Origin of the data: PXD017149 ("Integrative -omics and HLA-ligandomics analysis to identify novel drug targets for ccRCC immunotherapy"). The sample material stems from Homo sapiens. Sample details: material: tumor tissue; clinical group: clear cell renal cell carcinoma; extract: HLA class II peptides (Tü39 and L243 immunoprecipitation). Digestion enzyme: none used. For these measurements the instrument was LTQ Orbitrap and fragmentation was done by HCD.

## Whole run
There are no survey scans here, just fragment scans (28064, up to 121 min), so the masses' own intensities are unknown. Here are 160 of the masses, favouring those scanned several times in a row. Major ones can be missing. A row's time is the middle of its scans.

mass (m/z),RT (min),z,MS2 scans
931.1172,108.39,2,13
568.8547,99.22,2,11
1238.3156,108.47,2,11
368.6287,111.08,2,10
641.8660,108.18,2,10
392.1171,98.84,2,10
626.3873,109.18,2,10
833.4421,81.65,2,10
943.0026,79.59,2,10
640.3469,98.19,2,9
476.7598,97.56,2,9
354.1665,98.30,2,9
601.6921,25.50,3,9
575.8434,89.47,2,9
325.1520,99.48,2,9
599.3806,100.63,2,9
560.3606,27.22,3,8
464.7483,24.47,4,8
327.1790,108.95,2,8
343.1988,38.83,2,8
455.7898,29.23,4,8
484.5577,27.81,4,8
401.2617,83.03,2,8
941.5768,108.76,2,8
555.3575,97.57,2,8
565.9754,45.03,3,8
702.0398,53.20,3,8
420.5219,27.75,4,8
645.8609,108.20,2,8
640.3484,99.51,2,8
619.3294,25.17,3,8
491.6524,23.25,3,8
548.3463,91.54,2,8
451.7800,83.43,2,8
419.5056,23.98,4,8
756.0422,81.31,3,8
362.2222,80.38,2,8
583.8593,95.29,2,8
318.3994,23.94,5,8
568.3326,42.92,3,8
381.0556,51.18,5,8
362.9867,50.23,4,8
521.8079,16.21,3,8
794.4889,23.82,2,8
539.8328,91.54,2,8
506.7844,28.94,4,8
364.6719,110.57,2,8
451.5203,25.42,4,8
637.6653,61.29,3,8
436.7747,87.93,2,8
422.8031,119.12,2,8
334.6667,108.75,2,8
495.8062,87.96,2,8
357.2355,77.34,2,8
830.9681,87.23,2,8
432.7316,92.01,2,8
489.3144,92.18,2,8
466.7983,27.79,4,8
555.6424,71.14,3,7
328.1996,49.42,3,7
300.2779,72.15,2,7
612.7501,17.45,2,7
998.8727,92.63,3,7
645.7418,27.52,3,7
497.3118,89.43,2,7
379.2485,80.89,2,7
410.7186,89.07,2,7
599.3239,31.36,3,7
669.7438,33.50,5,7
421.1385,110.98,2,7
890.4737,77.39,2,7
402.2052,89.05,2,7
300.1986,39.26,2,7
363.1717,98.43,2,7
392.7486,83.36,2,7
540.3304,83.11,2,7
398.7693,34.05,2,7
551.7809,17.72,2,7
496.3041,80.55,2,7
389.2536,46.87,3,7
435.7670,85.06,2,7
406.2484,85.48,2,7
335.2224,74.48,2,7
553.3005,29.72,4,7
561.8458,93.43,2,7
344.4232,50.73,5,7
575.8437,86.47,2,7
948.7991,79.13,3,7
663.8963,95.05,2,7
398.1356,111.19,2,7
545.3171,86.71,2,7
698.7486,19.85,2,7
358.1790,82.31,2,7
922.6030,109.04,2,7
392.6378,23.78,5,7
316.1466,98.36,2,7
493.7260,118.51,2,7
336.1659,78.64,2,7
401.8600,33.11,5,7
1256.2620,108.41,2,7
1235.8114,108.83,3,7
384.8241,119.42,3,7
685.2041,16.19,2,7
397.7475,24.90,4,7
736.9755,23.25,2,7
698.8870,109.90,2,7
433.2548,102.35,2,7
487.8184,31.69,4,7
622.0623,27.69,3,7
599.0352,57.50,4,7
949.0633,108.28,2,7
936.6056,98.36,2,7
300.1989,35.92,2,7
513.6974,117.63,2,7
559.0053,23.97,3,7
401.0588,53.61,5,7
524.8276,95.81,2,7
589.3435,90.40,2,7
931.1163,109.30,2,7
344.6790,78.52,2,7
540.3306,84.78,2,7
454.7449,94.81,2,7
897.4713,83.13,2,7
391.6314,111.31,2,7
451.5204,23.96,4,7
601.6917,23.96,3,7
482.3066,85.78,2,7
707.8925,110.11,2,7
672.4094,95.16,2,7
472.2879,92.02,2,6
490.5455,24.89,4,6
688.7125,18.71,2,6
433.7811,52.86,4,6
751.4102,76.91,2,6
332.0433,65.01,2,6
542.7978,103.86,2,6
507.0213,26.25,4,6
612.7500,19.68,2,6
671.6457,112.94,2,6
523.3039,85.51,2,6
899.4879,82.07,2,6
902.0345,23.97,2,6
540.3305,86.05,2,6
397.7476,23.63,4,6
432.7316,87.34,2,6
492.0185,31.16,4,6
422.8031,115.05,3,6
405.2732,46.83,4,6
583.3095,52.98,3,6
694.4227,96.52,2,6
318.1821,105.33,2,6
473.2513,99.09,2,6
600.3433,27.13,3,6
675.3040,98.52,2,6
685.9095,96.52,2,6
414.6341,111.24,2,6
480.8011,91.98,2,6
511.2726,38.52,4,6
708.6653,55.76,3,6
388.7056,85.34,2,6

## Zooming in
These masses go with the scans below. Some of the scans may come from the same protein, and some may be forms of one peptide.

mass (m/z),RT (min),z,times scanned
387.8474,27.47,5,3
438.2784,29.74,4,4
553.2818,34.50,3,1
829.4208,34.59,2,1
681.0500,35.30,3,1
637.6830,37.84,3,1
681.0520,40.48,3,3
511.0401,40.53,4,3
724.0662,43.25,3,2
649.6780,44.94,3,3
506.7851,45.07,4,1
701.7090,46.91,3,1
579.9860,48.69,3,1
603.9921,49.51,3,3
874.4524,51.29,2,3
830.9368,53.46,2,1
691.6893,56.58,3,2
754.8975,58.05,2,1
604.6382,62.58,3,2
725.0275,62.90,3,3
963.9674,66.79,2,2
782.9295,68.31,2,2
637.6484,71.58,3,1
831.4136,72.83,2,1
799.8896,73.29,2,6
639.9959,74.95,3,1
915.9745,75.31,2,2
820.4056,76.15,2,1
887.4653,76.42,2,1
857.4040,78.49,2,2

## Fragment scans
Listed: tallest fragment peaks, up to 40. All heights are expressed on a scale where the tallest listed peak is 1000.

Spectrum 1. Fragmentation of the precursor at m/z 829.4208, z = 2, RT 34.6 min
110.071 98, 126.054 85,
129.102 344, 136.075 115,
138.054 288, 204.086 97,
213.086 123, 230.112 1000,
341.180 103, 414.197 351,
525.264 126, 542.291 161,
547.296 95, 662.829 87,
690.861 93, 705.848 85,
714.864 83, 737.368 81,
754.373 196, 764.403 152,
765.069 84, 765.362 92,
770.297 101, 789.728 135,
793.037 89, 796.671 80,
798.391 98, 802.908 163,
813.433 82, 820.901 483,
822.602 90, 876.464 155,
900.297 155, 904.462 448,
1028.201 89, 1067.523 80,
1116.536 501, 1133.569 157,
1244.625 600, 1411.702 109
Match: YNIRQQTPDKPSPN, fairly high, 90%
Peak annotations: 136.075 is imm Y | 213.086 is y2-NH3+ | 230.112 is y2+ | 341.180 is int. PDK | 414.197 is y4+ | 525.264 is y5-NH3+ | 542.291 is y5+ | 547.296 is b4+ | 662.829 is b11-NH3++ | 690.861 is y12++ | 705.848 is b12-H2O++ | 714.864 is b12++ | 754.373 is y7+ | 820.901 is prec-NH3++ | 876.464 is a7+ | 904.462 is b7+ | 1116.536 is b9+ | 1244.625 is b10+ | 1411.702 is b12-NH3+

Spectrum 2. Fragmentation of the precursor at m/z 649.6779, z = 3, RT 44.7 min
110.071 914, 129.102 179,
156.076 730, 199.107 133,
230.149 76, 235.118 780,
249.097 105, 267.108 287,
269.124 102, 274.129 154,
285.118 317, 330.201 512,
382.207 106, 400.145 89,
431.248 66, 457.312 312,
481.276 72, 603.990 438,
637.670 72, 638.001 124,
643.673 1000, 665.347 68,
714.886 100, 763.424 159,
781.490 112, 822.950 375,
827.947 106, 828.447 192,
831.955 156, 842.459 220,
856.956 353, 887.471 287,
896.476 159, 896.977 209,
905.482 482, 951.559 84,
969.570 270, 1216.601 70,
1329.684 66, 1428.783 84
Match: HPGNLVIKQRFSGIDEH, high, 99%
Peak annotations: 110.071 is imm H | 156.076 is y1+ | 235.118 is b2+ | 267.108 is y2-H2O+ | 269.124 is int. PGN | 274.129 is b3-H2O+ | 285.118 is y2+ | 382.207 is int. PGNL | 400.145 is y3+ | 481.276 is int. PGNLV | 603.990 is y16+++ | 643.673 is prec-H2O+++ | 665.347 is y11++ | 714.886 is y12++ | 822.950 is b15-H2O++ | 828.447 is y14++ | 831.955 is b15++ | 856.956 is y15++ | 887.471 is b16-H2O++ | 896.476 is b16++ | 896.977 is b16++ isotope | 905.482 is y16++ | 1216.601 is y10+ | 1329.684 is y11+

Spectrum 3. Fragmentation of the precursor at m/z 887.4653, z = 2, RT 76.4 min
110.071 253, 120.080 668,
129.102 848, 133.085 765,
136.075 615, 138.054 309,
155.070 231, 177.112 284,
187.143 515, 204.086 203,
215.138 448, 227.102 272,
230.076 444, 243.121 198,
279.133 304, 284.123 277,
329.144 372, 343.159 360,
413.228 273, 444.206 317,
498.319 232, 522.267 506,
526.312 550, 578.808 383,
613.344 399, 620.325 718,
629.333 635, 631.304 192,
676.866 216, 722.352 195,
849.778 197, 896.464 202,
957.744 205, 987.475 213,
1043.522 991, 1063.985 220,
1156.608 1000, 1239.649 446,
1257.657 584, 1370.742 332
Match: KFHISPEGFLTINDVG, high, 99%
Peak annotations: 110.071 is imm H | 120.080 is imm F | 187.143 is int. LT-CO | 215.138 is int. LT | 227.102 is int. PE | 230.076 is int. ND | 284.123 is int. PEG | 329.144 is int. NDV | 343.159 is int. IND | 413.228 is b3+ | 444.206 is int. TIND | 498.319 is a4+ | 522.267 is b9++ | 526.312 is b4+ | 578.808 is b10++ | 613.344 is b5+ | 620.325 is b11-H2O++ | 629.333 is b11++ | 676.866 is b12-H2O++ | 896.464 is b8+ | 1043.522 is b9+ | 1156.608 is b10+ | 1239.649 is b11-H2O+ | 1257.657 is b11+ | 1370.742 is b12+

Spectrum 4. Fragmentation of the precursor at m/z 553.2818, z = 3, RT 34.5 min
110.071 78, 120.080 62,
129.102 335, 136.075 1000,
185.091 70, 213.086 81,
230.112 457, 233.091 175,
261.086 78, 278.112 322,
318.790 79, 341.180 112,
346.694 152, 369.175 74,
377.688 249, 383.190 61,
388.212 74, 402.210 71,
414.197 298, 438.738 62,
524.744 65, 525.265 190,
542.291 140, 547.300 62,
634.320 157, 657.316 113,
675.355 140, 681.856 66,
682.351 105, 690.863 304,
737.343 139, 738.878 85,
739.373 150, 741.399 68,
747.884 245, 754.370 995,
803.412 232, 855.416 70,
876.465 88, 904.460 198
Same neutral mass as scan 1, in a different charge state and at about the same time. The peaks in common include scan 1's b4+, b7+, y2+, y4+, y5+, y7+ and y12++.
Match: YNIRQQTPDKPSPN, high, 99%
Peak annotations: 136.075 is imm Y | 185.091 is int. PS | 213.086 is y2-NH3+ | 230.112 is y2+ | 261.086 is b2-NH3+ | 278.112 is b2+ | 341.180 is int. PDK | 369.175 is y7-NH3++ | 377.688 is y7++ | 402.210 is b6++ | 414.197 is y4+ | 525.265 is y5-NH3+ | 542.291 is y5+ | 547.300 is b4+ | 634.320 is y11++ | 657.316 is y6+ | 675.355 is b5+ | 681.856 is y12-H2O++ | 682.351 is y12-NH3++ | 690.863 is y12++ | 737.343 is y7-NH3+ | 738.878 is y13-H2O++ | 739.373 is y13-NH3++ | 747.884 is y13++ | 754.370 is y7+ | 803.412 is b6+ | 855.416 is y8+ | 876.465 is a7+ | 904.460 is b7+

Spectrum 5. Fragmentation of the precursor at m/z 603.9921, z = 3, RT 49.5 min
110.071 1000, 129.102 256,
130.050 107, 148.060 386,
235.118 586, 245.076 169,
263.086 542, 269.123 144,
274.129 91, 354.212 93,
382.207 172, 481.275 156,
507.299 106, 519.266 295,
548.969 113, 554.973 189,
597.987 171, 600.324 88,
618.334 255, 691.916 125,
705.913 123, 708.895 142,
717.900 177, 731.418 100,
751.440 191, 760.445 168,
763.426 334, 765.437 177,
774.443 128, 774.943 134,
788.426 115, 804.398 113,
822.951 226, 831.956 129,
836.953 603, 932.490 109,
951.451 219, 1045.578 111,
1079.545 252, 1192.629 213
Compared with scan 2, the neutral mass is about 137.06 Da lighter. Shared peaks include that scan's b2+ and b15++. Moved by the same mass, divided by the ion's charge: that scan's y2+ to 148.060 (y1+ here), y3+ to 263.086 (y2+ here), y10+ to 1079.545 (y9+ here), y11+ to 1192.629 (y10+ here), y15++ to 788.426 (y14++ here).
Match: HPGNLVIKQRFSGIDE, high, 99%
Peak annotations: 110.071 is imm H | 130.050 is y1-H2O+ | 148.060 is y1+ | 235.118 is b2+ | 245.076 is y2-H2O+ | 263.086 is y2+ | 269.123 is int. PGN | 274.129 is b3-H2O+ | 382.207 is int. PGNL | 481.275 is int. PGNLV | 519.266 is b5+ | 597.987 is prec-H2O+++ | 600.324 is b6-H2O+ | 618.334 is b6+ | 708.895 is b13-H2O++ | 717.900 is b13++ | 731.418 is b7+ | 765.437 is b14-H2O++ | 774.443 is b14++ | 774.943 is b14++ isotope | 788.426 is y14++ | 822.951 is b15-H2O++ | 831.956 is b15++ | 836.953 is y15++ | 951.451 is y8+ | 1079.545 is y9+ | 1192.629 is y10+

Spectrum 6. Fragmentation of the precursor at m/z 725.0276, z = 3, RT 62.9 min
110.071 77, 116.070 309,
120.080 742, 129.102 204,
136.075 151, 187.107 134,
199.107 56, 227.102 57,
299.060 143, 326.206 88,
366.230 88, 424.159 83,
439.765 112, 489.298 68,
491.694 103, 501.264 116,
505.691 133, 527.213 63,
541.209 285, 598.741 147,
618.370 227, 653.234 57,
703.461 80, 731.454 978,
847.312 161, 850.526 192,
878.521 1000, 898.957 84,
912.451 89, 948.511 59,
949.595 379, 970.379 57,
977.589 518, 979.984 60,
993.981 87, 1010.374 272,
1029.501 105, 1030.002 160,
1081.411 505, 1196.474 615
Match: RPIPPGLFVPECDAHGHYAP, fairly high, 90%
Peak annotations: 110.071 is imm H | 116.070 is y1+ | 120.080 is imm F | 136.075 is imm Y | 187.107 is y2+ | 199.107 is int. PE-CO | 227.102 is int. PE | 366.230 is b7++ | 439.765 is b8++ | 489.298 is b9++ | 541.209 is y10-H2O++ | 598.741 is y11++ | 618.370 is b6+ | 653.234 is int. PECDAH | 703.461 is a7+ | 731.454 is b7+ | 850.526 is a8+ | 878.521 is b8+ | 912.451 is b17++ | 949.595 is a9+ | 970.379 is y9+ | 977.589 is b9+ | 993.981 is b18++ | 1029.501 is b19++ | 1030.002 is b19++ isotope | 1081.411 is y10-H2O+ | 1196.474 is y11+

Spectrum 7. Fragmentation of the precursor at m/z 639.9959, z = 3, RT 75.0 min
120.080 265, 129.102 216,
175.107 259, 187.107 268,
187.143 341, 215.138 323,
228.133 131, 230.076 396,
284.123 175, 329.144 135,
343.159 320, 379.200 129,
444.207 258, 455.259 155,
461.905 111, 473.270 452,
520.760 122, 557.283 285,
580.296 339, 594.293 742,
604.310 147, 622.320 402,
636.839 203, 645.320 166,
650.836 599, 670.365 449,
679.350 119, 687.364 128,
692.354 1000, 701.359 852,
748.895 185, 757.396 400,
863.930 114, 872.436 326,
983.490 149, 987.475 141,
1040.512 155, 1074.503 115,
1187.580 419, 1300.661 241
Against scan 3, the neutral mass is about 144.05 Da heavier. Shifted by that mass: that scan's b3+ to 557.283 (b5+ here), b4+ to 670.365 (b6+ here), b5+ to 757.396 (b7+ here), b8+ to 1040.512 (b10+ here), b9+ to 1187.580 (b11+ here).
Match: SGKFHISPEGFLTINDVG, high, 99%
Peak annotations: 120.080 is imm F | 175.107 is y2+ | 187.143 is int. LT-CO | 215.138 is int. LT | 228.133 is int. IN | 230.076 is int. ND | 284.123 is int. PEG | 329.144 is int. NDV | 343.159 is int. IND | 379.200 is b7++ | 444.207 is int. TIND | 520.760 is b10++ | 557.283 is b5+ | 594.293 is b11++ | 645.320 is int. PEGFLT | 650.836 is b12++ | 670.365 is b6+ | 692.354 is b13-H2O++ | 701.359 is b13++ | 748.895 is b14-H2O++ | 757.396 is b7+ | 863.930 is b16-NH3++ | 872.436 is b16++ | 983.490 is b9+ | 1040.512 is b10+ | 1187.580 is b11+ | 1300.661 is b12+

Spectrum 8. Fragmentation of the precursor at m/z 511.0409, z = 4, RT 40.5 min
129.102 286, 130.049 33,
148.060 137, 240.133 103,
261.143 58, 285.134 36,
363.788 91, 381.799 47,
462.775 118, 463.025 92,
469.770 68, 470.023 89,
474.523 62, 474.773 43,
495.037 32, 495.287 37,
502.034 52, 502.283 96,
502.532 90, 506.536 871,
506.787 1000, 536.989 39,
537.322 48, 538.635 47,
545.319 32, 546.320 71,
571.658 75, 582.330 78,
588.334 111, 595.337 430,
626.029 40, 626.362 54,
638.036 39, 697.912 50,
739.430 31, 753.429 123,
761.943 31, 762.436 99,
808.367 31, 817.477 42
Match: EKAVLRKERDNLAKELE, fairly high, 90%
Peak annotations: 130.049 is y1-H2O+ | 148.060 is y1+ | 240.133 is b2-H2O+ | 261.143 is y2+ | 506.536 is prec-H2O++++ | 506.787 is prec-NH3++++ | 538.635 is y13+++ | 571.658 is y14+++ | 595.337 is y15+++ | 638.036 is y16+++ | 753.429 is b13-H2O++ | 762.436 is b13++ | 817.477 is b14-H2O++

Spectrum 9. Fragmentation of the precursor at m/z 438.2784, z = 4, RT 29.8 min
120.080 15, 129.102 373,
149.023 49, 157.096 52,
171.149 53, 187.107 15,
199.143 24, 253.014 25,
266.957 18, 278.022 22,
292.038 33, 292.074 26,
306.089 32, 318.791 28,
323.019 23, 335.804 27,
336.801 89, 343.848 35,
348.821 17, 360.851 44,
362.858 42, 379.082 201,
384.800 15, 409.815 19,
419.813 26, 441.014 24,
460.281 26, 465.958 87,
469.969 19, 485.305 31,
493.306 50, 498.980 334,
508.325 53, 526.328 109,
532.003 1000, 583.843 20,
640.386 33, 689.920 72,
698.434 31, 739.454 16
Match: GVVVVIKRRSGQRKPA, fairly high, 90%
Peak annotations: 129.102 is a2+ | 157.096 is b2+ | 171.149 is int. VV-CO | 187.107 is y2+ | 199.143 is int. VV | 465.958 is y12+++ | 498.980 is y13+++ | 532.003 is y14+++ | 583.843 is y10-NH3++ | 640.386 is y11-NH3++ | 689.920 is y12-NH3++ | 698.434 is y12++ | 739.454 is y13-NH3++

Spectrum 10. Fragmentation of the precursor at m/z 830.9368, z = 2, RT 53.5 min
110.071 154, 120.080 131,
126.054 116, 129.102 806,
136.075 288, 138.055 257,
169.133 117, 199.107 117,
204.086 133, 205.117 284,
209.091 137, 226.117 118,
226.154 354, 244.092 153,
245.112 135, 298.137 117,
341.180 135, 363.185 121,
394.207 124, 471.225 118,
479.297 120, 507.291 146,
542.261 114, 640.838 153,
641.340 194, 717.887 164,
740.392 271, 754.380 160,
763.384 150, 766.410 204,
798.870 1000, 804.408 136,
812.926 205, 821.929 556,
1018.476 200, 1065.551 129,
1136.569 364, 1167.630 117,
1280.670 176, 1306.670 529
Match: EPKGIFRINENTGSV, fairly high, 90%
Peak annotations: 120.080 is imm F | 199.107 is a2+ | 205.117 is y2+ | 209.091 is b2-H2O+ | 226.154 is int. PK | 244.092 is int. NE | 363.185 is y4+ | 394.207 is b4-H2O+ | 507.291 is b5-H2O+ | 640.838 is b11-H2O++ | 641.340 is b11-H2O++ isotope | 717.887 is y13++ | 763.384 is b14-H2O++ | 766.410 is y14++ | 821.929 is prec-H2O++ | 1136.569 is y10+ | 1280.670 is b11-H2O+ | 1306.670 is y12+

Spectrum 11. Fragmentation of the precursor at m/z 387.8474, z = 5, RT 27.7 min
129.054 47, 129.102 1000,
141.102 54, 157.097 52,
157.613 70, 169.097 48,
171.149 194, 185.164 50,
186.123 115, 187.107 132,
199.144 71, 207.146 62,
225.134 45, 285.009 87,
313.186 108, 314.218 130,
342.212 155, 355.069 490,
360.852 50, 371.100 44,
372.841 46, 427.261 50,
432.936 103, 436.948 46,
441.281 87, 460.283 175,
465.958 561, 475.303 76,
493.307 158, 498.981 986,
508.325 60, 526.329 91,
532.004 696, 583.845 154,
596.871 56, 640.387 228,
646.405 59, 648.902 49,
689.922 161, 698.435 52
Relative to scan 9, this peptide measures about 185.12 Da heavier. Shared peaks include that scan's y2+, y12++, y12+++, y13+++ and y14+++. Moved by the same mass: that scan's b2+ to 342.212 (b4+ here).
Match: GKGVVVVIKRRSGQRKPA, fairly high, 90%
Peak annotations: 129.102 is int. GV-CO | 157.097 is int. GV | 169.097 is b2-NH3+ | 171.149 is int. VV-CO | 186.123 is b2+ | 187.107 is y2+ | 199.144 is int. VV | 225.134 is b3-H2O+ | 314.218 is a4+ | 342.212 is b4+ | 432.936 is y11+++ | 441.281 is b5+ | 465.958 is y12+++ | 498.981 is y13+++ | 532.004 is y14+++ | 583.845 is y10-NH3++ | 640.387 is y11-NH3++ | 648.902 is y11++ | 689.922 is y12-NH3++ | 698.435 is y12++

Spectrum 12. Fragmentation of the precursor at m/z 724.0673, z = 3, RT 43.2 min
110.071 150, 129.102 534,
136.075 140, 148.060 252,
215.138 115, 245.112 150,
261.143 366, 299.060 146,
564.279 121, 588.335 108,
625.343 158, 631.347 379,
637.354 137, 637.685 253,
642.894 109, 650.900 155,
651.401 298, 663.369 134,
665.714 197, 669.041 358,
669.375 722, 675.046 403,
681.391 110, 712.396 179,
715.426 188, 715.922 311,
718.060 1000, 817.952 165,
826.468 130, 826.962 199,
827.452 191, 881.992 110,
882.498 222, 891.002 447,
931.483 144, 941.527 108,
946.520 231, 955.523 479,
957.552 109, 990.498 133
Relative to scan 8, the neutral mass is about 129.05 Da heavier. Shared peaks include that scan's y1+ and y2+. Moved by the same mass, divided by the ion's charge: that scan's b13++ to 826.962 (b14++ here).
Match: EEKAVLRKERDNLAKELE, fairly high, 90%
Peak annotations: 148.060 is y1+ | 261.143 is y2+ | 718.060 is prec-H2O+++ | 817.952 is b14-H2O++ | 826.468 is b7+ | 826.962 is b14++ | 881.992 is b15-H2O++ | 882.498 is b15-H2O++ isotope | 891.002 is b15++ | 946.520 is b16-H2O++ | 955.523 is b16++

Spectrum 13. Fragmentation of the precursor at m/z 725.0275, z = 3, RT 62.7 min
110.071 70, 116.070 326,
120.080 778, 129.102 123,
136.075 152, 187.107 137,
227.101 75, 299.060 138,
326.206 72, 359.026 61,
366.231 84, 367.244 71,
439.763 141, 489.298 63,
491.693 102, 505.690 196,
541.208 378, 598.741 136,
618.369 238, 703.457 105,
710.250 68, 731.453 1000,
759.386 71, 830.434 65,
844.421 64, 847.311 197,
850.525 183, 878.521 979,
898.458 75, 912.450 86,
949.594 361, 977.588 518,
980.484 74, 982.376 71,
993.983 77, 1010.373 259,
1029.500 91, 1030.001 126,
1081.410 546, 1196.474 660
Same precursor as scan 6 and at about the same time. Shared peaks include scan 6's b9++, b17++, b18++, b19++, y1+, y2+, y11+ and y11++.
Match: RPIPPGLFVPECDAHGHYAP, fairly high, 90%
Peak annotations: 110.071 is imm H | 116.070 is y1+ | 120.080 is imm F | 136.075 is imm Y | 187.107 is y2+ | 227.101 is int. PE | 366.231 is b7++ | 367.244 is b3+ | 439.763 is b8++ | 489.298 is b9++ | 541.208 is y10-H2O++ | 598.741 is y11++ | 618.369 is b6+ | 703.457 is a7+ | 731.453 is b7+ | 850.525 is a8+ | 878.521 is b8+ | 912.450 is b17++ | 949.594 is a9+ | 977.588 is b9+ | 993.983 is b18++ | 1029.500 is b19++ | 1030.001 is b19++ isotope | 1081.410 is y10-H2O+ | 1196.474 is y11+

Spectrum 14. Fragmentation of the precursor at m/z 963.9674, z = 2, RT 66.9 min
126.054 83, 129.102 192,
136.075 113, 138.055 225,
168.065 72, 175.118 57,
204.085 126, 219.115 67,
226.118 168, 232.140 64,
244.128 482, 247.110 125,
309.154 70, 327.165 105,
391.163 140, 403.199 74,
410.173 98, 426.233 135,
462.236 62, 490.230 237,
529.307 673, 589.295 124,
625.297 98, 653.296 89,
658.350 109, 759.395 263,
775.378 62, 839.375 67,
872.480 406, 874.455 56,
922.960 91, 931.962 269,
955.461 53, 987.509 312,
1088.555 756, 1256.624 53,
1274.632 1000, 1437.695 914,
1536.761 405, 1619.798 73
Match: DKM(ox)VYWTDITEPSIGR, high, 99%
Peak annotations: 136.075 is imm Y | 175.118 is y1+ | 219.115 is int. M(ox)V-CO | 226.118 is b2-H2O+ | 232.140 is y2+ | 244.128 is b2+ | 247.110 is int. M(ox)V | 327.165 is b3-CH4SO+ | 391.163 is b3+ | 410.173 is int. M(ox)VY | 426.233 is b4-CH4SO+ | 462.236 is a4+ | 490.230 is b4+ | 529.307 is y5+ | 589.295 is b5-CH4SO+ | 625.297 is a5+ | 653.296 is b5+ | 658.350 is y6+ | 759.395 is y7+ | 775.378 is b6-CH4SO+ | 839.375 is b6+ | 872.480 is y8+ | 931.962 is prec-CH4SO++ | 987.509 is y9+ | 1088.555 is y10+ | 1256.624 is y11-H2O+ | 1274.632 is y11+ | 1437.695 is y12+ | 1536.761 is y13+ | 1619.798 is y14-CH4SO+

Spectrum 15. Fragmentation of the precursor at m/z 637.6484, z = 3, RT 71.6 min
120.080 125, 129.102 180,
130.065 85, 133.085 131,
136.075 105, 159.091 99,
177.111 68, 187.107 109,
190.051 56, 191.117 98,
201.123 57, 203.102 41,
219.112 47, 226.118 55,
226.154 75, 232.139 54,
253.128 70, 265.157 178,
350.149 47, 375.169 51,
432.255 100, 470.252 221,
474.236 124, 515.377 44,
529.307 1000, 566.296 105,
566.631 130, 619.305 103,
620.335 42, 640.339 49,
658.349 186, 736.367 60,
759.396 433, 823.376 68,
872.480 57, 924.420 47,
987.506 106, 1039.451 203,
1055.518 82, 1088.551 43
Against scan 14, the neutral mass is about 16.00 Da lighter. Recurring here: scan 14's y2+, y5+, y6+, y7+, y8+, y9+ and y10+. Shifted by that mass: scan 14's b3+ to 375.169, b4+ to 474.236, b6+ to 823.376.
Match: DKMVYWTDITEPSIGR, high, 99%
Peak annotations: 136.075 is imm Y | 159.091 is imm W | 201.123 is int. SI | 226.118 is b2-H2O+ | 232.139 is y2+ | 265.157 is y5++ | 350.149 is int. YW | 375.169 is b3+ | 432.255 is y4+ | 474.236 is b4+ | 529.307 is y5+ | 640.339 is y6-H2O+ | 658.349 is y6+ | 759.396 is y7+ | 823.376 is b6+ | 872.480 is y8+ | 924.420 is b7+ | 987.506 is y9+ | 1039.451 is b8+ | 1088.551 is y10+

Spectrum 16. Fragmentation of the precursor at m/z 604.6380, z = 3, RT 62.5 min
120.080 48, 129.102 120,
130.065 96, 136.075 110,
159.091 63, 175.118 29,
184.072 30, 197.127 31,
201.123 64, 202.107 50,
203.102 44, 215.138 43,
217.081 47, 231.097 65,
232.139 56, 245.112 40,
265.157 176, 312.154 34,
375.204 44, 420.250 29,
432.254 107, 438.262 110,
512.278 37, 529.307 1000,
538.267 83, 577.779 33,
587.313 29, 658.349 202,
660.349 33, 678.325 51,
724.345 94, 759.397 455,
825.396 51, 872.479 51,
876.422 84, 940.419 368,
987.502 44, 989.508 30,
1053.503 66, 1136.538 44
Against scan 14, the neutral mass is about 115.03 Da lighter. Recurring here: that scan's y1+, y2+, y5+, y6+, y7+, y8+ and y9+. Moved by the same mass: scan 14's b4+ to 375.204 (b3+ here), b5+ to 538.267 (b4+ here), b6+ to 724.345 (b5+ here).
Match: KM(ox)VYWTDITEPSIGR, high, 99%
Peak annotations: 136.075 is imm Y | 159.091 is imm W | 175.118 is y1+ | 197.127 is int. IT-H2O | 201.123 is int. SI | 203.102 is int. TE-CO | 215.138 is int. IT | 217.081 is int. TD | 231.097 is int. TE | 232.139 is y2+ | 265.157 is y5++ | 375.204 is b3+ | 432.254 is y4+ | 512.278 is y5-NH3+ | 529.307 is y5+ | 538.267 is b4+ | 577.779 is b9++ | 658.349 is y6+ | 660.349 is b5-CH4SO+ | 724.345 is b5+ | 759.397 is y7+ | 825.396 is b6+ | 872.479 is y8+ | 876.422 is b7-CH4SO+ | 940.419 is b7+ | 987.502 is y9+ | 989.508 is b8-CH4SO+ | 1053.503 is b8+ | 1136.538 is b9-H2O+

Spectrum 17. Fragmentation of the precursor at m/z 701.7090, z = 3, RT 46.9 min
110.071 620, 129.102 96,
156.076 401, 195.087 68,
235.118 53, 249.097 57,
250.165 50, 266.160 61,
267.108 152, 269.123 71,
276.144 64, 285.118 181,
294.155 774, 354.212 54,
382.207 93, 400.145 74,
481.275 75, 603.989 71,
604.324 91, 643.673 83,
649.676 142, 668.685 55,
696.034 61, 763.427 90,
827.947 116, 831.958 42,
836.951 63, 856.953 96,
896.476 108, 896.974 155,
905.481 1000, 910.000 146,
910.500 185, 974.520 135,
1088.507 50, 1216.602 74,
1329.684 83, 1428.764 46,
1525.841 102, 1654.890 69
Against scan 2, this peptide measures about 156.09 Da heavier. Recurring here: scan 2's y1+, y2+, y3+, y10+, y11+, y15++, y16++ and y16+++. Moved by the same mass, divided by the ion's charge: scan 2's b15++ to 910.000 (b17++ here), b16++ to 974.520 (b18++ here).
Match: VGHPGNLVIKQRFSGIDEH, high, 99%
Peak annotations: 110.071 is imm H | 129.102 is a2+ | 156.076 is y1+ | 195.087 is int. GH | 235.118 is int. HP | 266.160 is a3+ | 267.108 is y2-H2O+ | 269.123 is int. PGN | 276.144 is b3-H2O+ | 285.118 is y2+ | 294.155 is b3+ | 382.207 is int. PGNL | 400.145 is y3+ | 481.275 is int. PGNLV | 603.989 is y16+++ | 604.324 is y16+++ isotope | 649.676 is y17+++ | 668.685 is y18+++ | 696.034 is prec-NH3+++ | 856.953 is y15++ | 896.476 is y16-H2O++ | 896.974 is y16-NH3++ | 905.481 is y16++ | 910.000 is b17++ | 910.500 is b17++ isotope | 974.520 is b18++ | 1088.507 is y9+ | 1216.602 is y10+ | 1329.684 is y11+ | 1428.764 is y12+

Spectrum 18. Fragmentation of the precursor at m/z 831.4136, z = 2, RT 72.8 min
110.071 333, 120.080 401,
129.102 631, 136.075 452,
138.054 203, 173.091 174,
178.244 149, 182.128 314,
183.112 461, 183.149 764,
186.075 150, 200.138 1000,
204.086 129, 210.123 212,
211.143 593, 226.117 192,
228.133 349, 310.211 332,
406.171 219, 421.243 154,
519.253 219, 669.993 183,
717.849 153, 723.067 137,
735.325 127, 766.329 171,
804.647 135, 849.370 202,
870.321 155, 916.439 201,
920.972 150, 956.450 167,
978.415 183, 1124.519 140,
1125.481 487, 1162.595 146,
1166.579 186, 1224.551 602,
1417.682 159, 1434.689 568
Match: QVPIVFENTDLHSY, high, 99%
Peak annotations: 110.071 is imm H | 120.080 is imm F | 136.075 is imm Y | 183.149 is int. PI-CO | 200.138 is a2+ | 210.123 is b2-H2O+ | 211.143 is int. PI | 228.133 is b2+ | 310.211 is int. VPI | 406.171 is y3+ | 421.243 is b4-NH3+ | 519.253 is y4+ | 717.849 is y12++ | 735.325 is y6+ | 849.370 is y7+ | 978.415 is y8+ | 1125.481 is y9+ | 1224.551 is y10+ | 1434.689 is y12+

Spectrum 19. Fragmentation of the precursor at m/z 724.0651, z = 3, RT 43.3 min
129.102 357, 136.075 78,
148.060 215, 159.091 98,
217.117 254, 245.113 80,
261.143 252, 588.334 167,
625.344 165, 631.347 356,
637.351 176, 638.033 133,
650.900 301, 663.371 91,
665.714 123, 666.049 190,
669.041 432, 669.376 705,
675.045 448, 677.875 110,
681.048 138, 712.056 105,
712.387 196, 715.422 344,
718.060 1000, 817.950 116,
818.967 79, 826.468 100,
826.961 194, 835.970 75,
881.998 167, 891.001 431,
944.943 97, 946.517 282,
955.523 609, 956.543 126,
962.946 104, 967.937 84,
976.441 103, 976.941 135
Same precursor as scan 12 and at about the same time. Recurring here: that scan's b7+, b14++, b15++, b16++, y1+ and y2+.
Match: EEKAVLRKERDNLAKELE, fairly high, 90%
Peak annotations: 148.060 is y1+ | 261.143 is y2+ | 638.033 is y16+++ | 677.875 is b11++ | 681.048 is y17+++ | 718.060 is prec-H2O+++ | 817.950 is b14-H2O++ | 826.468 is b7+ | 826.961 is b14++ | 881.998 is b15-H2O++ | 891.001 is b15++ | 946.517 is b16-H2O++ | 955.523 is b16++ | 956.543 is y16++

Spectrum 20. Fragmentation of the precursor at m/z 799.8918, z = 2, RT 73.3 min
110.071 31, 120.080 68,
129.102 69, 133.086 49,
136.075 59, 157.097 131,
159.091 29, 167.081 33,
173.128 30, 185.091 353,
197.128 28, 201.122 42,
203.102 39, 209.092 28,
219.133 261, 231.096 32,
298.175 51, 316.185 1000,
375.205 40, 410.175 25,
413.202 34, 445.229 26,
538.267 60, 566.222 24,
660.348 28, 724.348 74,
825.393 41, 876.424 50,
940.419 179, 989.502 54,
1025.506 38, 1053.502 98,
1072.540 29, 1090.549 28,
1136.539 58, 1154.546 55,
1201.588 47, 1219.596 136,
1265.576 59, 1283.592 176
Relative to scan 16, the neutral mass is about 213.12 Da lighter. Recurring here: scan 16's b3+, b4+, b5+, b6+, b7+ and b8+. Shifted by that mass: scan 16's y4+ to 219.133 (y2+ here), y5+ to 316.185 (y3+ here), y6+ to 445.229 (y4+ here).
Match: KM(ox)VYWTDITEPSI, high, 99%
Peak annotations: 136.075 is imm Y | 157.097 is int. PS-CO | 159.091 is imm W | 167.081 is int. PS-H2O | 185.091 is int. PS | 201.122 is y2-H2O+ | 203.102 is int. TE-CO | 219.133 is y2+ | 231.096 is int. TE | 298.175 is y3-H2O+ | 316.185 is y3+ | 375.205 is b3+ | 410.175 is int. M(ox)VY | 413.202 is b6++ | 445.229 is y4+ | 538.267 is b4+ | 566.222 is int. YWTD | 660.348 is b5-CH4SO+ | 724.348 is b5+ | 825.393 is b6+ | 876.424 is b7-CH4SO+ | 940.419 is b7+ | 989.502 is b8-CH4SO+ | 1025.506 is a8+ | 1053.502 is b8+ | 1090.549 is b9-CH4SO+ | 1136.539 is b9-H2O+ | 1154.546 is b9+ | 1219.596 is b10-CH4SO+ | 1265.576 is b10-H2O+ | 1283.592 is b10+

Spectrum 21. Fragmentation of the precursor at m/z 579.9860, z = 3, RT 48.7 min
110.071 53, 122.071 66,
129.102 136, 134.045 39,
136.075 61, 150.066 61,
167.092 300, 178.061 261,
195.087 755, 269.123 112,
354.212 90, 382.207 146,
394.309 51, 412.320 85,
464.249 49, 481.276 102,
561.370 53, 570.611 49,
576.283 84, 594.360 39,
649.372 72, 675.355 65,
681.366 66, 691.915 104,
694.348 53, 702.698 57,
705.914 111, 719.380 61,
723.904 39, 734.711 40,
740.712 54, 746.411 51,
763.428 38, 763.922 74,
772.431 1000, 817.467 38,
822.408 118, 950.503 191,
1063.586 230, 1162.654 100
Match: GHPGNLVIKQRFSGID, high, 99%
Peak annotations: 110.071 is imm H | 134.045 is y1+ | 167.092 is a2+ | 195.087 is b2+ | 269.123 is int. PGN | 382.207 is int. PGNL | 481.276 is int. PGNLV | 576.283 is b6+ | 594.360 is int. PGNLVI | 675.355 is b7+ | 694.348 is y6+ | 723.904 is y13++ | 746.411 is b14++ | 763.428 is y14-H2O++ | 763.922 is y14-NH3++ | 772.431 is y14++ | 822.408 is y7+ | 950.503 is y8+ | 1063.586 is y9+ | 1162.654 is y10+

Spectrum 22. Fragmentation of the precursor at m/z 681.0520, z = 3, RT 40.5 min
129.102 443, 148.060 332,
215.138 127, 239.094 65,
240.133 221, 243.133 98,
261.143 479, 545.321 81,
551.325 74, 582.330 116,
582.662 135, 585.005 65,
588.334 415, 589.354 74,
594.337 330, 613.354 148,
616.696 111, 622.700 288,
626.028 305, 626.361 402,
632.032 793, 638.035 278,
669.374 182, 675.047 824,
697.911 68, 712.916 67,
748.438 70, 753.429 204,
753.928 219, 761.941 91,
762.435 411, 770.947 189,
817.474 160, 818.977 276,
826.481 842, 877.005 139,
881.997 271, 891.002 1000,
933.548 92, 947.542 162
Same neutral mass as scan 8, in a different charge state and at about the same time. Recurring here: scan 8's b13++, y1+, y2+ and y16+++.
Match: EKAVLRKERDNLAKELE, fairly high, 85%
Peak annotations: 148.060 is y1+ | 240.133 is b2-H2O+ | 243.133 is y2-H2O+ | 261.143 is y2+ | 613.354 is b10++ | 638.035 is y16+++ | 675.047 is prec-H2O+++ | 753.429 is b13-H2O++ | 753.928 is b13-H2O++ isotope | 762.435 is b13++ | 817.474 is b14-H2O++ | 826.481 is b14++ | 881.997 is b15-H2O++ | 891.002 is b15++ | 947.542 is b16++

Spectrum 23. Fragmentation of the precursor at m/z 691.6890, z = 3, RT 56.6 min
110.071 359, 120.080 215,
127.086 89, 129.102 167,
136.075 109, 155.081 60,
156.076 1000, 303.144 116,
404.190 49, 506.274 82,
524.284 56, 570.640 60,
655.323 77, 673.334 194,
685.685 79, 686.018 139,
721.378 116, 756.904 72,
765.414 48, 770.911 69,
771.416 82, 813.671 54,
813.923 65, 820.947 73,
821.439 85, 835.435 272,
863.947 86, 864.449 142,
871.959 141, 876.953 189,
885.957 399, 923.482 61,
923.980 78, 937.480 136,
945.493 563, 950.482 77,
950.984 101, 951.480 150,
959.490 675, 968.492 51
Match: GPPTERTRSFQLAVETFH, fairly high, 90%
Peak annotations: 110.071 is imm H | 120.080 is imm F | 127.086 is a2+ | 155.081 is b2+ | 156.076 is y1+ | 303.144 is y2+ | 404.190 is y3+ | 685.685 is prec-H2O+++ | 686.018 is prec-H2O+++ isotope | 721.378 is b13++ | 770.911 is b14++ | 771.416 is b14++ isotope | 835.435 is b15++ | 876.953 is b16-H2O++ | 885.957 is b16++ | 950.482 is b17-H2O++ | 950.984 is b17-NH3++ | 951.480 is y16-NH3++ | 959.490 is b17++

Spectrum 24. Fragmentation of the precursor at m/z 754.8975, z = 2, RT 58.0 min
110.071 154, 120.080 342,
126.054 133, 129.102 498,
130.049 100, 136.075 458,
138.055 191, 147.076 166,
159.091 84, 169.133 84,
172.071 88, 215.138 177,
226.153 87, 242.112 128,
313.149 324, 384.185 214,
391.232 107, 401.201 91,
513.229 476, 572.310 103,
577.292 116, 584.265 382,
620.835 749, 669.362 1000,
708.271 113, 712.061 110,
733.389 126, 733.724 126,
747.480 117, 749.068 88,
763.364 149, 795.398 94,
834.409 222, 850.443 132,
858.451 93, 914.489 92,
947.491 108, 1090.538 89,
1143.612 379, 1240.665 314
Match: GNPPPVIAWTKGGSQ, high, 99%
Peak annotations: 130.049 is y1-NH3+ | 147.076 is y1+ | 159.091 is imm W | 172.071 is b2+ | 391.232 is int. PPPV | 572.310 is y11++ | 577.292 is y6+ | 620.835 is y12++ | 669.362 is y13++ | 763.364 is y7+ | 834.409 is y8+ | 914.489 is b9-H2O+ | 947.491 is y9+ | 1143.612 is y11+ | 1240.665 is y12+

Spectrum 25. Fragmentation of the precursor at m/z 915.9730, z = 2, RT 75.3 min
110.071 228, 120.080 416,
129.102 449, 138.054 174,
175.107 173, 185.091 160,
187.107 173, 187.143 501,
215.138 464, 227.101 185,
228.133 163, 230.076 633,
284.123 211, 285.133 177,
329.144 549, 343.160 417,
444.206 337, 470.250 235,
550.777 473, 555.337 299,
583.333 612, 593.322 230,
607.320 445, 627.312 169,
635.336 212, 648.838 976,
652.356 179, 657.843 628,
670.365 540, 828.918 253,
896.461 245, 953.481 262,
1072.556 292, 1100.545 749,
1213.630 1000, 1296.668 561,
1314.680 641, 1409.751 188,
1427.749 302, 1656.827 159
Relative to scan 3, the neutral mass is about 57.02 Da heavier. Moved by the same mass: that scan's b3+ to 470.250 (b4+ here), b4+ to 583.333 (b5+ here), b5+ to 670.365 (b6+ here), b8+ to 953.481 (b9+ here), b9+ to 1100.545 (b10+ here).
Match: GKFHISPEGFLTINDVG, high, 99%
Peak annotations: 110.071 is imm H | 120.080 is imm F | 175.107 is y2+ | 185.091 is int. SP | 187.143 is int. LT-CO | 215.138 is int. LT | 227.101 is int. PE | 228.133 is int. IN | 230.076 is int. ND | 284.123 is int. PEG | 285.133 is int. FH | 329.144 is int. NDV | 343.160 is int. IND | 444.206 is int. TIND | 470.250 is b4+ | 550.777 is b10++ | 555.337 is a5+ | 583.333 is b5+ | 607.320 is b11++ | 648.838 is b12-H2O++ | 652.356 is b6-H2O+ | 657.843 is b12++ | 670.365 is b6+ | 828.918 is b15++ | 896.461 is b8+ | 953.481 is b9+ | 1072.556 is a10+ | 1100.545 is b10+ | 1213.630 is b11+ | 1296.668 is b12-H2O+ | 1314.680 is b12+ | 1409.751 is b13-H2O+ | 1656.827 is b15+

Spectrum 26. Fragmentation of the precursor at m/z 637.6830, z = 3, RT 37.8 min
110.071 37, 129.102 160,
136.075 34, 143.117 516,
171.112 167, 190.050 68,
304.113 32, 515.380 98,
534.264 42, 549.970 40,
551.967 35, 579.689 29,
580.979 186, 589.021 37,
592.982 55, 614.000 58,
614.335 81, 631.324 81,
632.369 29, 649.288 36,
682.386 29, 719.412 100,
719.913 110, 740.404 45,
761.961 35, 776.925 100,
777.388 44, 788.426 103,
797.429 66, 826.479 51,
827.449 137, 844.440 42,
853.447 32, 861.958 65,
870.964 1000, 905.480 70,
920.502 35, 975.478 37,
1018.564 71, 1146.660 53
Match: AVSTDYKKLKKDRPDF, high, 99%
Peak annotations: 136.075 is imm Y | 143.117 is a2+ | 171.112 is b2+ | 304.113 is int. STD | 534.264 is y4+ | 551.967 is y13+++ | 580.979 is y14+++ | 614.000 is y15+++ | 614.335 is y15+++ isotope | 649.288 is y5+ | 719.412 is y11++ | 719.913 is y11++ isotope | 776.925 is y12++ | 777.388 is y6+ | 827.449 is y13++ | 861.958 is y14-H2O++ | 870.964 is y14++ | 905.480 is y7+ | 920.502 is y15++ | 1018.564 is y8+ | 1146.660 is y9+

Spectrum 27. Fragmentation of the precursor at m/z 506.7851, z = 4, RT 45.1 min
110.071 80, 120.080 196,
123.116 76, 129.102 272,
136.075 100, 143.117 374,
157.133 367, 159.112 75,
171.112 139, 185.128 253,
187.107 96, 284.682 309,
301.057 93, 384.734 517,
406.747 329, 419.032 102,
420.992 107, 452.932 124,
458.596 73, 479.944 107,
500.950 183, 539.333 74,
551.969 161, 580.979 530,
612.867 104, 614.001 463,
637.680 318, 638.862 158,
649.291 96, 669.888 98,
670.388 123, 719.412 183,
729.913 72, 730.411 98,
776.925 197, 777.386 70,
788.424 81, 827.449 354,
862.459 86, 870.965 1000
Relative to scan 26, the neutral mass is about 113.08 Da heavier. The peaks in common include that scan's y6+, y11++, y12++, y13++, y13+++, y14++, y14+++ and y15+++.
Match: LAVSTDYKKLKKDRPDF, high, 99%
Peak annotations: 120.080 is imm F | 136.075 is imm Y | 143.117 is int. AV-CO | 157.133 is a2+ | 159.112 is int. VS-CO | 171.112 is int. AV | 185.128 is b2+ | 187.107 is int. VS | 479.944 is y11+++ | 551.969 is y13+++ | 580.979 is y14+++ | 614.001 is y15+++ | 637.680 is y16+++ | 649.291 is y5+ | 719.412 is y11++ | 776.925 is y12++ | 777.386 is y6+ | 827.449 is y13++ | 862.459 is y14-NH3++ | 870.965 is y14++

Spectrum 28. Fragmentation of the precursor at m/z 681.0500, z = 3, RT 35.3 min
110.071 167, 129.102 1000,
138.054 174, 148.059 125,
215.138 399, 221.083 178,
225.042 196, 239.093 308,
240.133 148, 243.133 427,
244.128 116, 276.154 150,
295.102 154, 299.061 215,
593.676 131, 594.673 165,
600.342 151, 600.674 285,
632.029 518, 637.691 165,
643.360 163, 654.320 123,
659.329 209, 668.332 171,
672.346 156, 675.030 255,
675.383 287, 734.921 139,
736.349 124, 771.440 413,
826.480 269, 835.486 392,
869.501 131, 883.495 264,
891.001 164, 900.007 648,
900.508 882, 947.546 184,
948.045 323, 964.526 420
Match: LEEKAVLRKERDNLAKE, fairly high, 90%
Peak annotations: 148.059 is y1+ | 215.138 is a2+ | 243.133 is b2+ | 276.154 is y2+ | 600.342 is y15+++ | 600.674 is y15+++ isotope | 771.440 is y13++ | 826.480 is y14-H2O++ | 835.486 is y14++ | 883.495 is b15++ | 891.001 is y15-H2O++ | 900.007 is y15++ | 900.508 is y15++ isotope | 947.546 is b16++ | 948.045 is b16++ isotope | 964.526 is y16++

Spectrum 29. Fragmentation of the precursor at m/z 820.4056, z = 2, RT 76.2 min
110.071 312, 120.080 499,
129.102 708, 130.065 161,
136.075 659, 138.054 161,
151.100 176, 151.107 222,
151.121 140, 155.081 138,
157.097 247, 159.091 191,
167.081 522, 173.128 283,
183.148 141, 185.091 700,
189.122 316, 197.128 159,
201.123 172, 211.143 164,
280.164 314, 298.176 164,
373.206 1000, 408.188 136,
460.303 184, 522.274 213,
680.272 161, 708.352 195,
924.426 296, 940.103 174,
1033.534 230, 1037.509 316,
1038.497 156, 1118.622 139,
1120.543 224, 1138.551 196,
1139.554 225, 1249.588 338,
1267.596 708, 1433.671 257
Match: KMVYWTDITEPSIG, high, 99%
Peak annotations: 136.075 is imm Y | 157.097 is int. PS-CO | 159.091 is imm W | 167.081 is int. PS-H2O | 173.128 is int. SI-CO | 185.091 is int. PS | 189.122 is y2+ | 201.123 is int. SI | 280.164 is int. PSI-H2O | 298.176 is int. PSI | 373.206 is y4+ | 522.274 is b4+ | 708.352 is b5+ | 924.426 is b7+ | 1037.509 is b8+ | 1120.543 is b9-H2O+ | 1138.551 is b9+ | 1139.554 is b9+ isotope | 1249.588 is b10-H2O+ | 1267.596 is b10+ | 1433.671 is b12-H2O+

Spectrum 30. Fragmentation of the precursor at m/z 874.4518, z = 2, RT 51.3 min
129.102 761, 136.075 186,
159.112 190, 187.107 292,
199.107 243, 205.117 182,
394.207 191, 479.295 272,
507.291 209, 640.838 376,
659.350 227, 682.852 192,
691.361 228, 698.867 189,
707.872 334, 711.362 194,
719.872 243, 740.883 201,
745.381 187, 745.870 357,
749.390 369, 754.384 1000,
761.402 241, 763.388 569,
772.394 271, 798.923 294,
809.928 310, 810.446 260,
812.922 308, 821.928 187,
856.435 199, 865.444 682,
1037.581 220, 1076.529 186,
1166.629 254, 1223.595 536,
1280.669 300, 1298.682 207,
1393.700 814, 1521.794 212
Against scan 10, this peptide measures about 87.03 Da heavier. Moved by the same mass, divided by the ion's charge: scan 10's y10+ to 1223.595 (y11+ here), y12+ to 1393.700 (y13+ here), y13++ to 761.402 (y14++ here), y14++ to 809.928 (y15++ here).
Match: EPKGIFRINENTGSVS, high, 99%
Peak annotations: 187.107 is y2-H2O+ | 199.107 is a2+ | 205.117 is y2+ | 394.207 is b4-H2O+ | 507.291 is b5-H2O+ | 640.838 is b11-H2O++ | 691.361 is b12-H2O++ | 719.872 is b13-H2O++ | 761.402 is y14++ | 763.388 is b14-H2O++ | 772.394 is b14++ | 809.928 is y15++ | 812.922 is b15-H2O++ | 821.928 is b15++ | 865.444 is prec-H2O++ | 1037.581 is b9-H2O+ | 1076.529 is y10+ | 1166.629 is b10-H2O+ | 1223.595 is y11+ | 1280.669 is b11-H2O+ | 1298.682 is b11+ | 1393.700 is y13+ | 1521.794 is y14+

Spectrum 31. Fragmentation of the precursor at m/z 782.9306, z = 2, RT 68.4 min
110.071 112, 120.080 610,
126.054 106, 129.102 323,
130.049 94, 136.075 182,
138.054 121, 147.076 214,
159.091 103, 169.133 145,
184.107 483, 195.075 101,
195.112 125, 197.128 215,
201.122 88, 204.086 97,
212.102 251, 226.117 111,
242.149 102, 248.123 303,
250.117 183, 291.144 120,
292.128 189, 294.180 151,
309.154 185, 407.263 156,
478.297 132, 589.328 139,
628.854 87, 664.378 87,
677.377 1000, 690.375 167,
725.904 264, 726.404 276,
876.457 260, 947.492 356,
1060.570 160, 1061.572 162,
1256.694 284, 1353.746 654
Match: NPPPVIAWTKGGSQL, high, 99%
Peak annotations: 159.091 is imm W | 169.133 is int. PV-CO | 184.107 is a2+ | 195.075 is b2-NH3+ | 195.112 is int. PP | 197.128 is int. PV | 212.102 is b2+ | 242.149 is y2-H2O+ | 291.144 is b3-H2O+ | 292.128 is b3-NH3+ | 294.180 is int. PPV | 309.154 is b3+ | 407.263 is int. PPVI | 478.297 is int. PPVIA | 589.328 is y6+ | 628.854 is y12++ | 664.378 is int. PPVIAW | 677.377 is y13++ | 690.375 is y7+ | 725.904 is y14++ | 726.404 is y14++ isotope | 876.457 is y8+ | 947.492 is y9+ | 1060.570 is y10+ | 1061.572 is y10+ isotope | 1256.694 is y12+ | 1353.746 is y13+

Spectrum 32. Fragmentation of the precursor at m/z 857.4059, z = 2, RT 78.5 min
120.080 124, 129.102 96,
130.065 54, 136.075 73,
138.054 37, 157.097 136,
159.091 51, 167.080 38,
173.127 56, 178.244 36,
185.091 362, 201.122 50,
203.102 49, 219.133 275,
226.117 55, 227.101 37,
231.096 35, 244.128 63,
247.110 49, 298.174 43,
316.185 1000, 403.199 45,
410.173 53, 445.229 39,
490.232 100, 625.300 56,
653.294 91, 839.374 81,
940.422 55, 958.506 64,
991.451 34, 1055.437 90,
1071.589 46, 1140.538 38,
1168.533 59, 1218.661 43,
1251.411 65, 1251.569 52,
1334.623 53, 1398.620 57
Against scan 20, the neutral mass is about 115.03 Da heavier. The peaks in common include scan 20's y2+, y3+ and y4+. Moved by the same mass: scan 20's b3+ to 490.232 (b4+ here), b4+ to 653.294 (b5+ here), b5+ to 839.374 (b6+ here), b6+ to 940.422 (b7+ here), b7+ to 1055.437 (b8+ here).
Match: DKM(ox)VYWTDITEPSI, high, 99%
Peak annotations: 136.075 is imm Y | 157.097 is int. PS-CO | 159.091 is imm W | 167.080 is int. PS-H2O | 185.091 is int. PS | 201.122 is y2-H2O+ | 203.102 is int. TE-CO | 219.133 is y2+ | 226.117 is b2-H2O+ | 227.101 is b2-NH3+ | 231.096 is int. TE | 244.128 is b2+ | 247.110 is int. M(ox)V | 298.174 is y3-H2O+ | 316.185 is y3+ | 410.173 is int. M(ox)VY | 445.229 is y4+ | 490.232 is b4+ | 625.300 is a5+ | 653.294 is b5+ | 839.374 is b6+ | 940.422 is b7+ | 991.451 is b8-CH4SO+ | 1055.437 is b8+ | 1140.538 is a9+ | 1168.533 is b9+ | 1251.569 is b10-H2O+ | 1334.623 is b11-CH4SO+ | 1398.620 is b11+

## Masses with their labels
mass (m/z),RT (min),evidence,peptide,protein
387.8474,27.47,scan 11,GKGVVVVIKRRSGQRKPA,RPL28
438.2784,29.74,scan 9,GVVVVIKRRSGQRKPA,RPL28
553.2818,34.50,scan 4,YNIRQQTPDKPSPN,CDH13
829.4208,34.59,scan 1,YNIRQQTPDKPSPN,CDH13
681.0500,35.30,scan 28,LEEKAVLRKERDNLAKE,PLVAP
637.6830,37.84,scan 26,AVSTDYKKLKKDRPDF,NDUFA4L2
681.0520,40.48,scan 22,EKAVLRKERDNLAKELE,PLVAP
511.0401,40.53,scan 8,EKAVLRKERDNLAKELE,PLVAP
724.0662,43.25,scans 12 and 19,EEKAVLRKERDNLAKELE,PLVAP
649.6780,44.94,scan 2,HPGNLVIKQRFSGIDEH,NID1
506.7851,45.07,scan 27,LAVSTDYKKLKKDRPDF,NDUFA4L2
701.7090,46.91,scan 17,VGHPGNLVIKQRFSGIDEH,NID1
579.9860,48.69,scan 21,GHPGNLVIKQRFSGID,NID1
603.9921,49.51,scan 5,HPGNLVIKQRFSGIDE,NID1
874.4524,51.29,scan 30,EPKGIFRINENTGSVS,CDH13
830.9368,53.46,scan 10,EPKGIFRINENTGSV,CDH13
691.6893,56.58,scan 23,GPPTERTRSFQLAVETFH,NID1
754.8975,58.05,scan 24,GNPPPVIAWTKGGSQ,PXDN
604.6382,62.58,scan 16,KM(ox)VYWTDITEPSIGR,NID1
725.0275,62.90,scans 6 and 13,RPIPPGLFVPECDAHGHYAP,NID1
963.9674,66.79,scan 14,DKM(ox)VYWTDITEPSIGR,NID1
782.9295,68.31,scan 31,NPPPVIAWTKGGSQL,PXDN
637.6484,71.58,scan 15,DKMVYWTDITEPSIGR,NID1
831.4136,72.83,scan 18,QVPIVFENTDLHSY,NID1
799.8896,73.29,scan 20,KM(ox)VYWTDITEPSI,NID1
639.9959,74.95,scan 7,SGKFHISPEGFLTINDVG,PXDN
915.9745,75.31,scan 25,GKFHISPEGFLTINDVG,PXDN
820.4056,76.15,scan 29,KMVYWTDITEPSIG,NID1
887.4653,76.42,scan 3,KFHISPEGFLTINDVG,PXDN
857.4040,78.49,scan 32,DKM(ox)VYWTDITEPSI,NID1

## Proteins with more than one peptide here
- Scans 1, 4, 10 and 30: 3 peptides of Cadherin-13 (CDH13, P55290). These scans cover residues 183-198 and 284-297 of its 713 residues.
- Scans 2, 5, 6, 13, 14, 15, 16, 17, 18, 20, 21, 23, 29 and 32: 12 peptides of Nidogen-1 (NID1, P14543). These scans cover residues 344-361, 448-461, 525-543, 867-886 and 989-1004 of its 1247 residues.
- Scans 3, 7, 24, 25 and 31: 5 peptides of Peroxidasin homolog (PXDN, Q92626). These scans cover residues 458-473 and 568-585 of its 1479 residues.
- Scans 8, 12, 19, 22 and 28: 3 peptides of Plasmalemma vesicle-associated protein (PLVAP, Q9BX97). These scans cover residues 348-366 of its 442 residues.
- Scans 9 and 11: 2 peptides of Large ribosomal subunit protein eL28 (RPL28, P46779). These scans cover residues 57-74 of its 137 residues.
- Scans 26 and 27: 2 peptides of NADH dehydrogenase [ubiquinone] 1 alpha subcomplex subunit 4-like 2 (NDUFA4L2, Q9NRX3). These scans cover residues 71-87 of its 87 residues.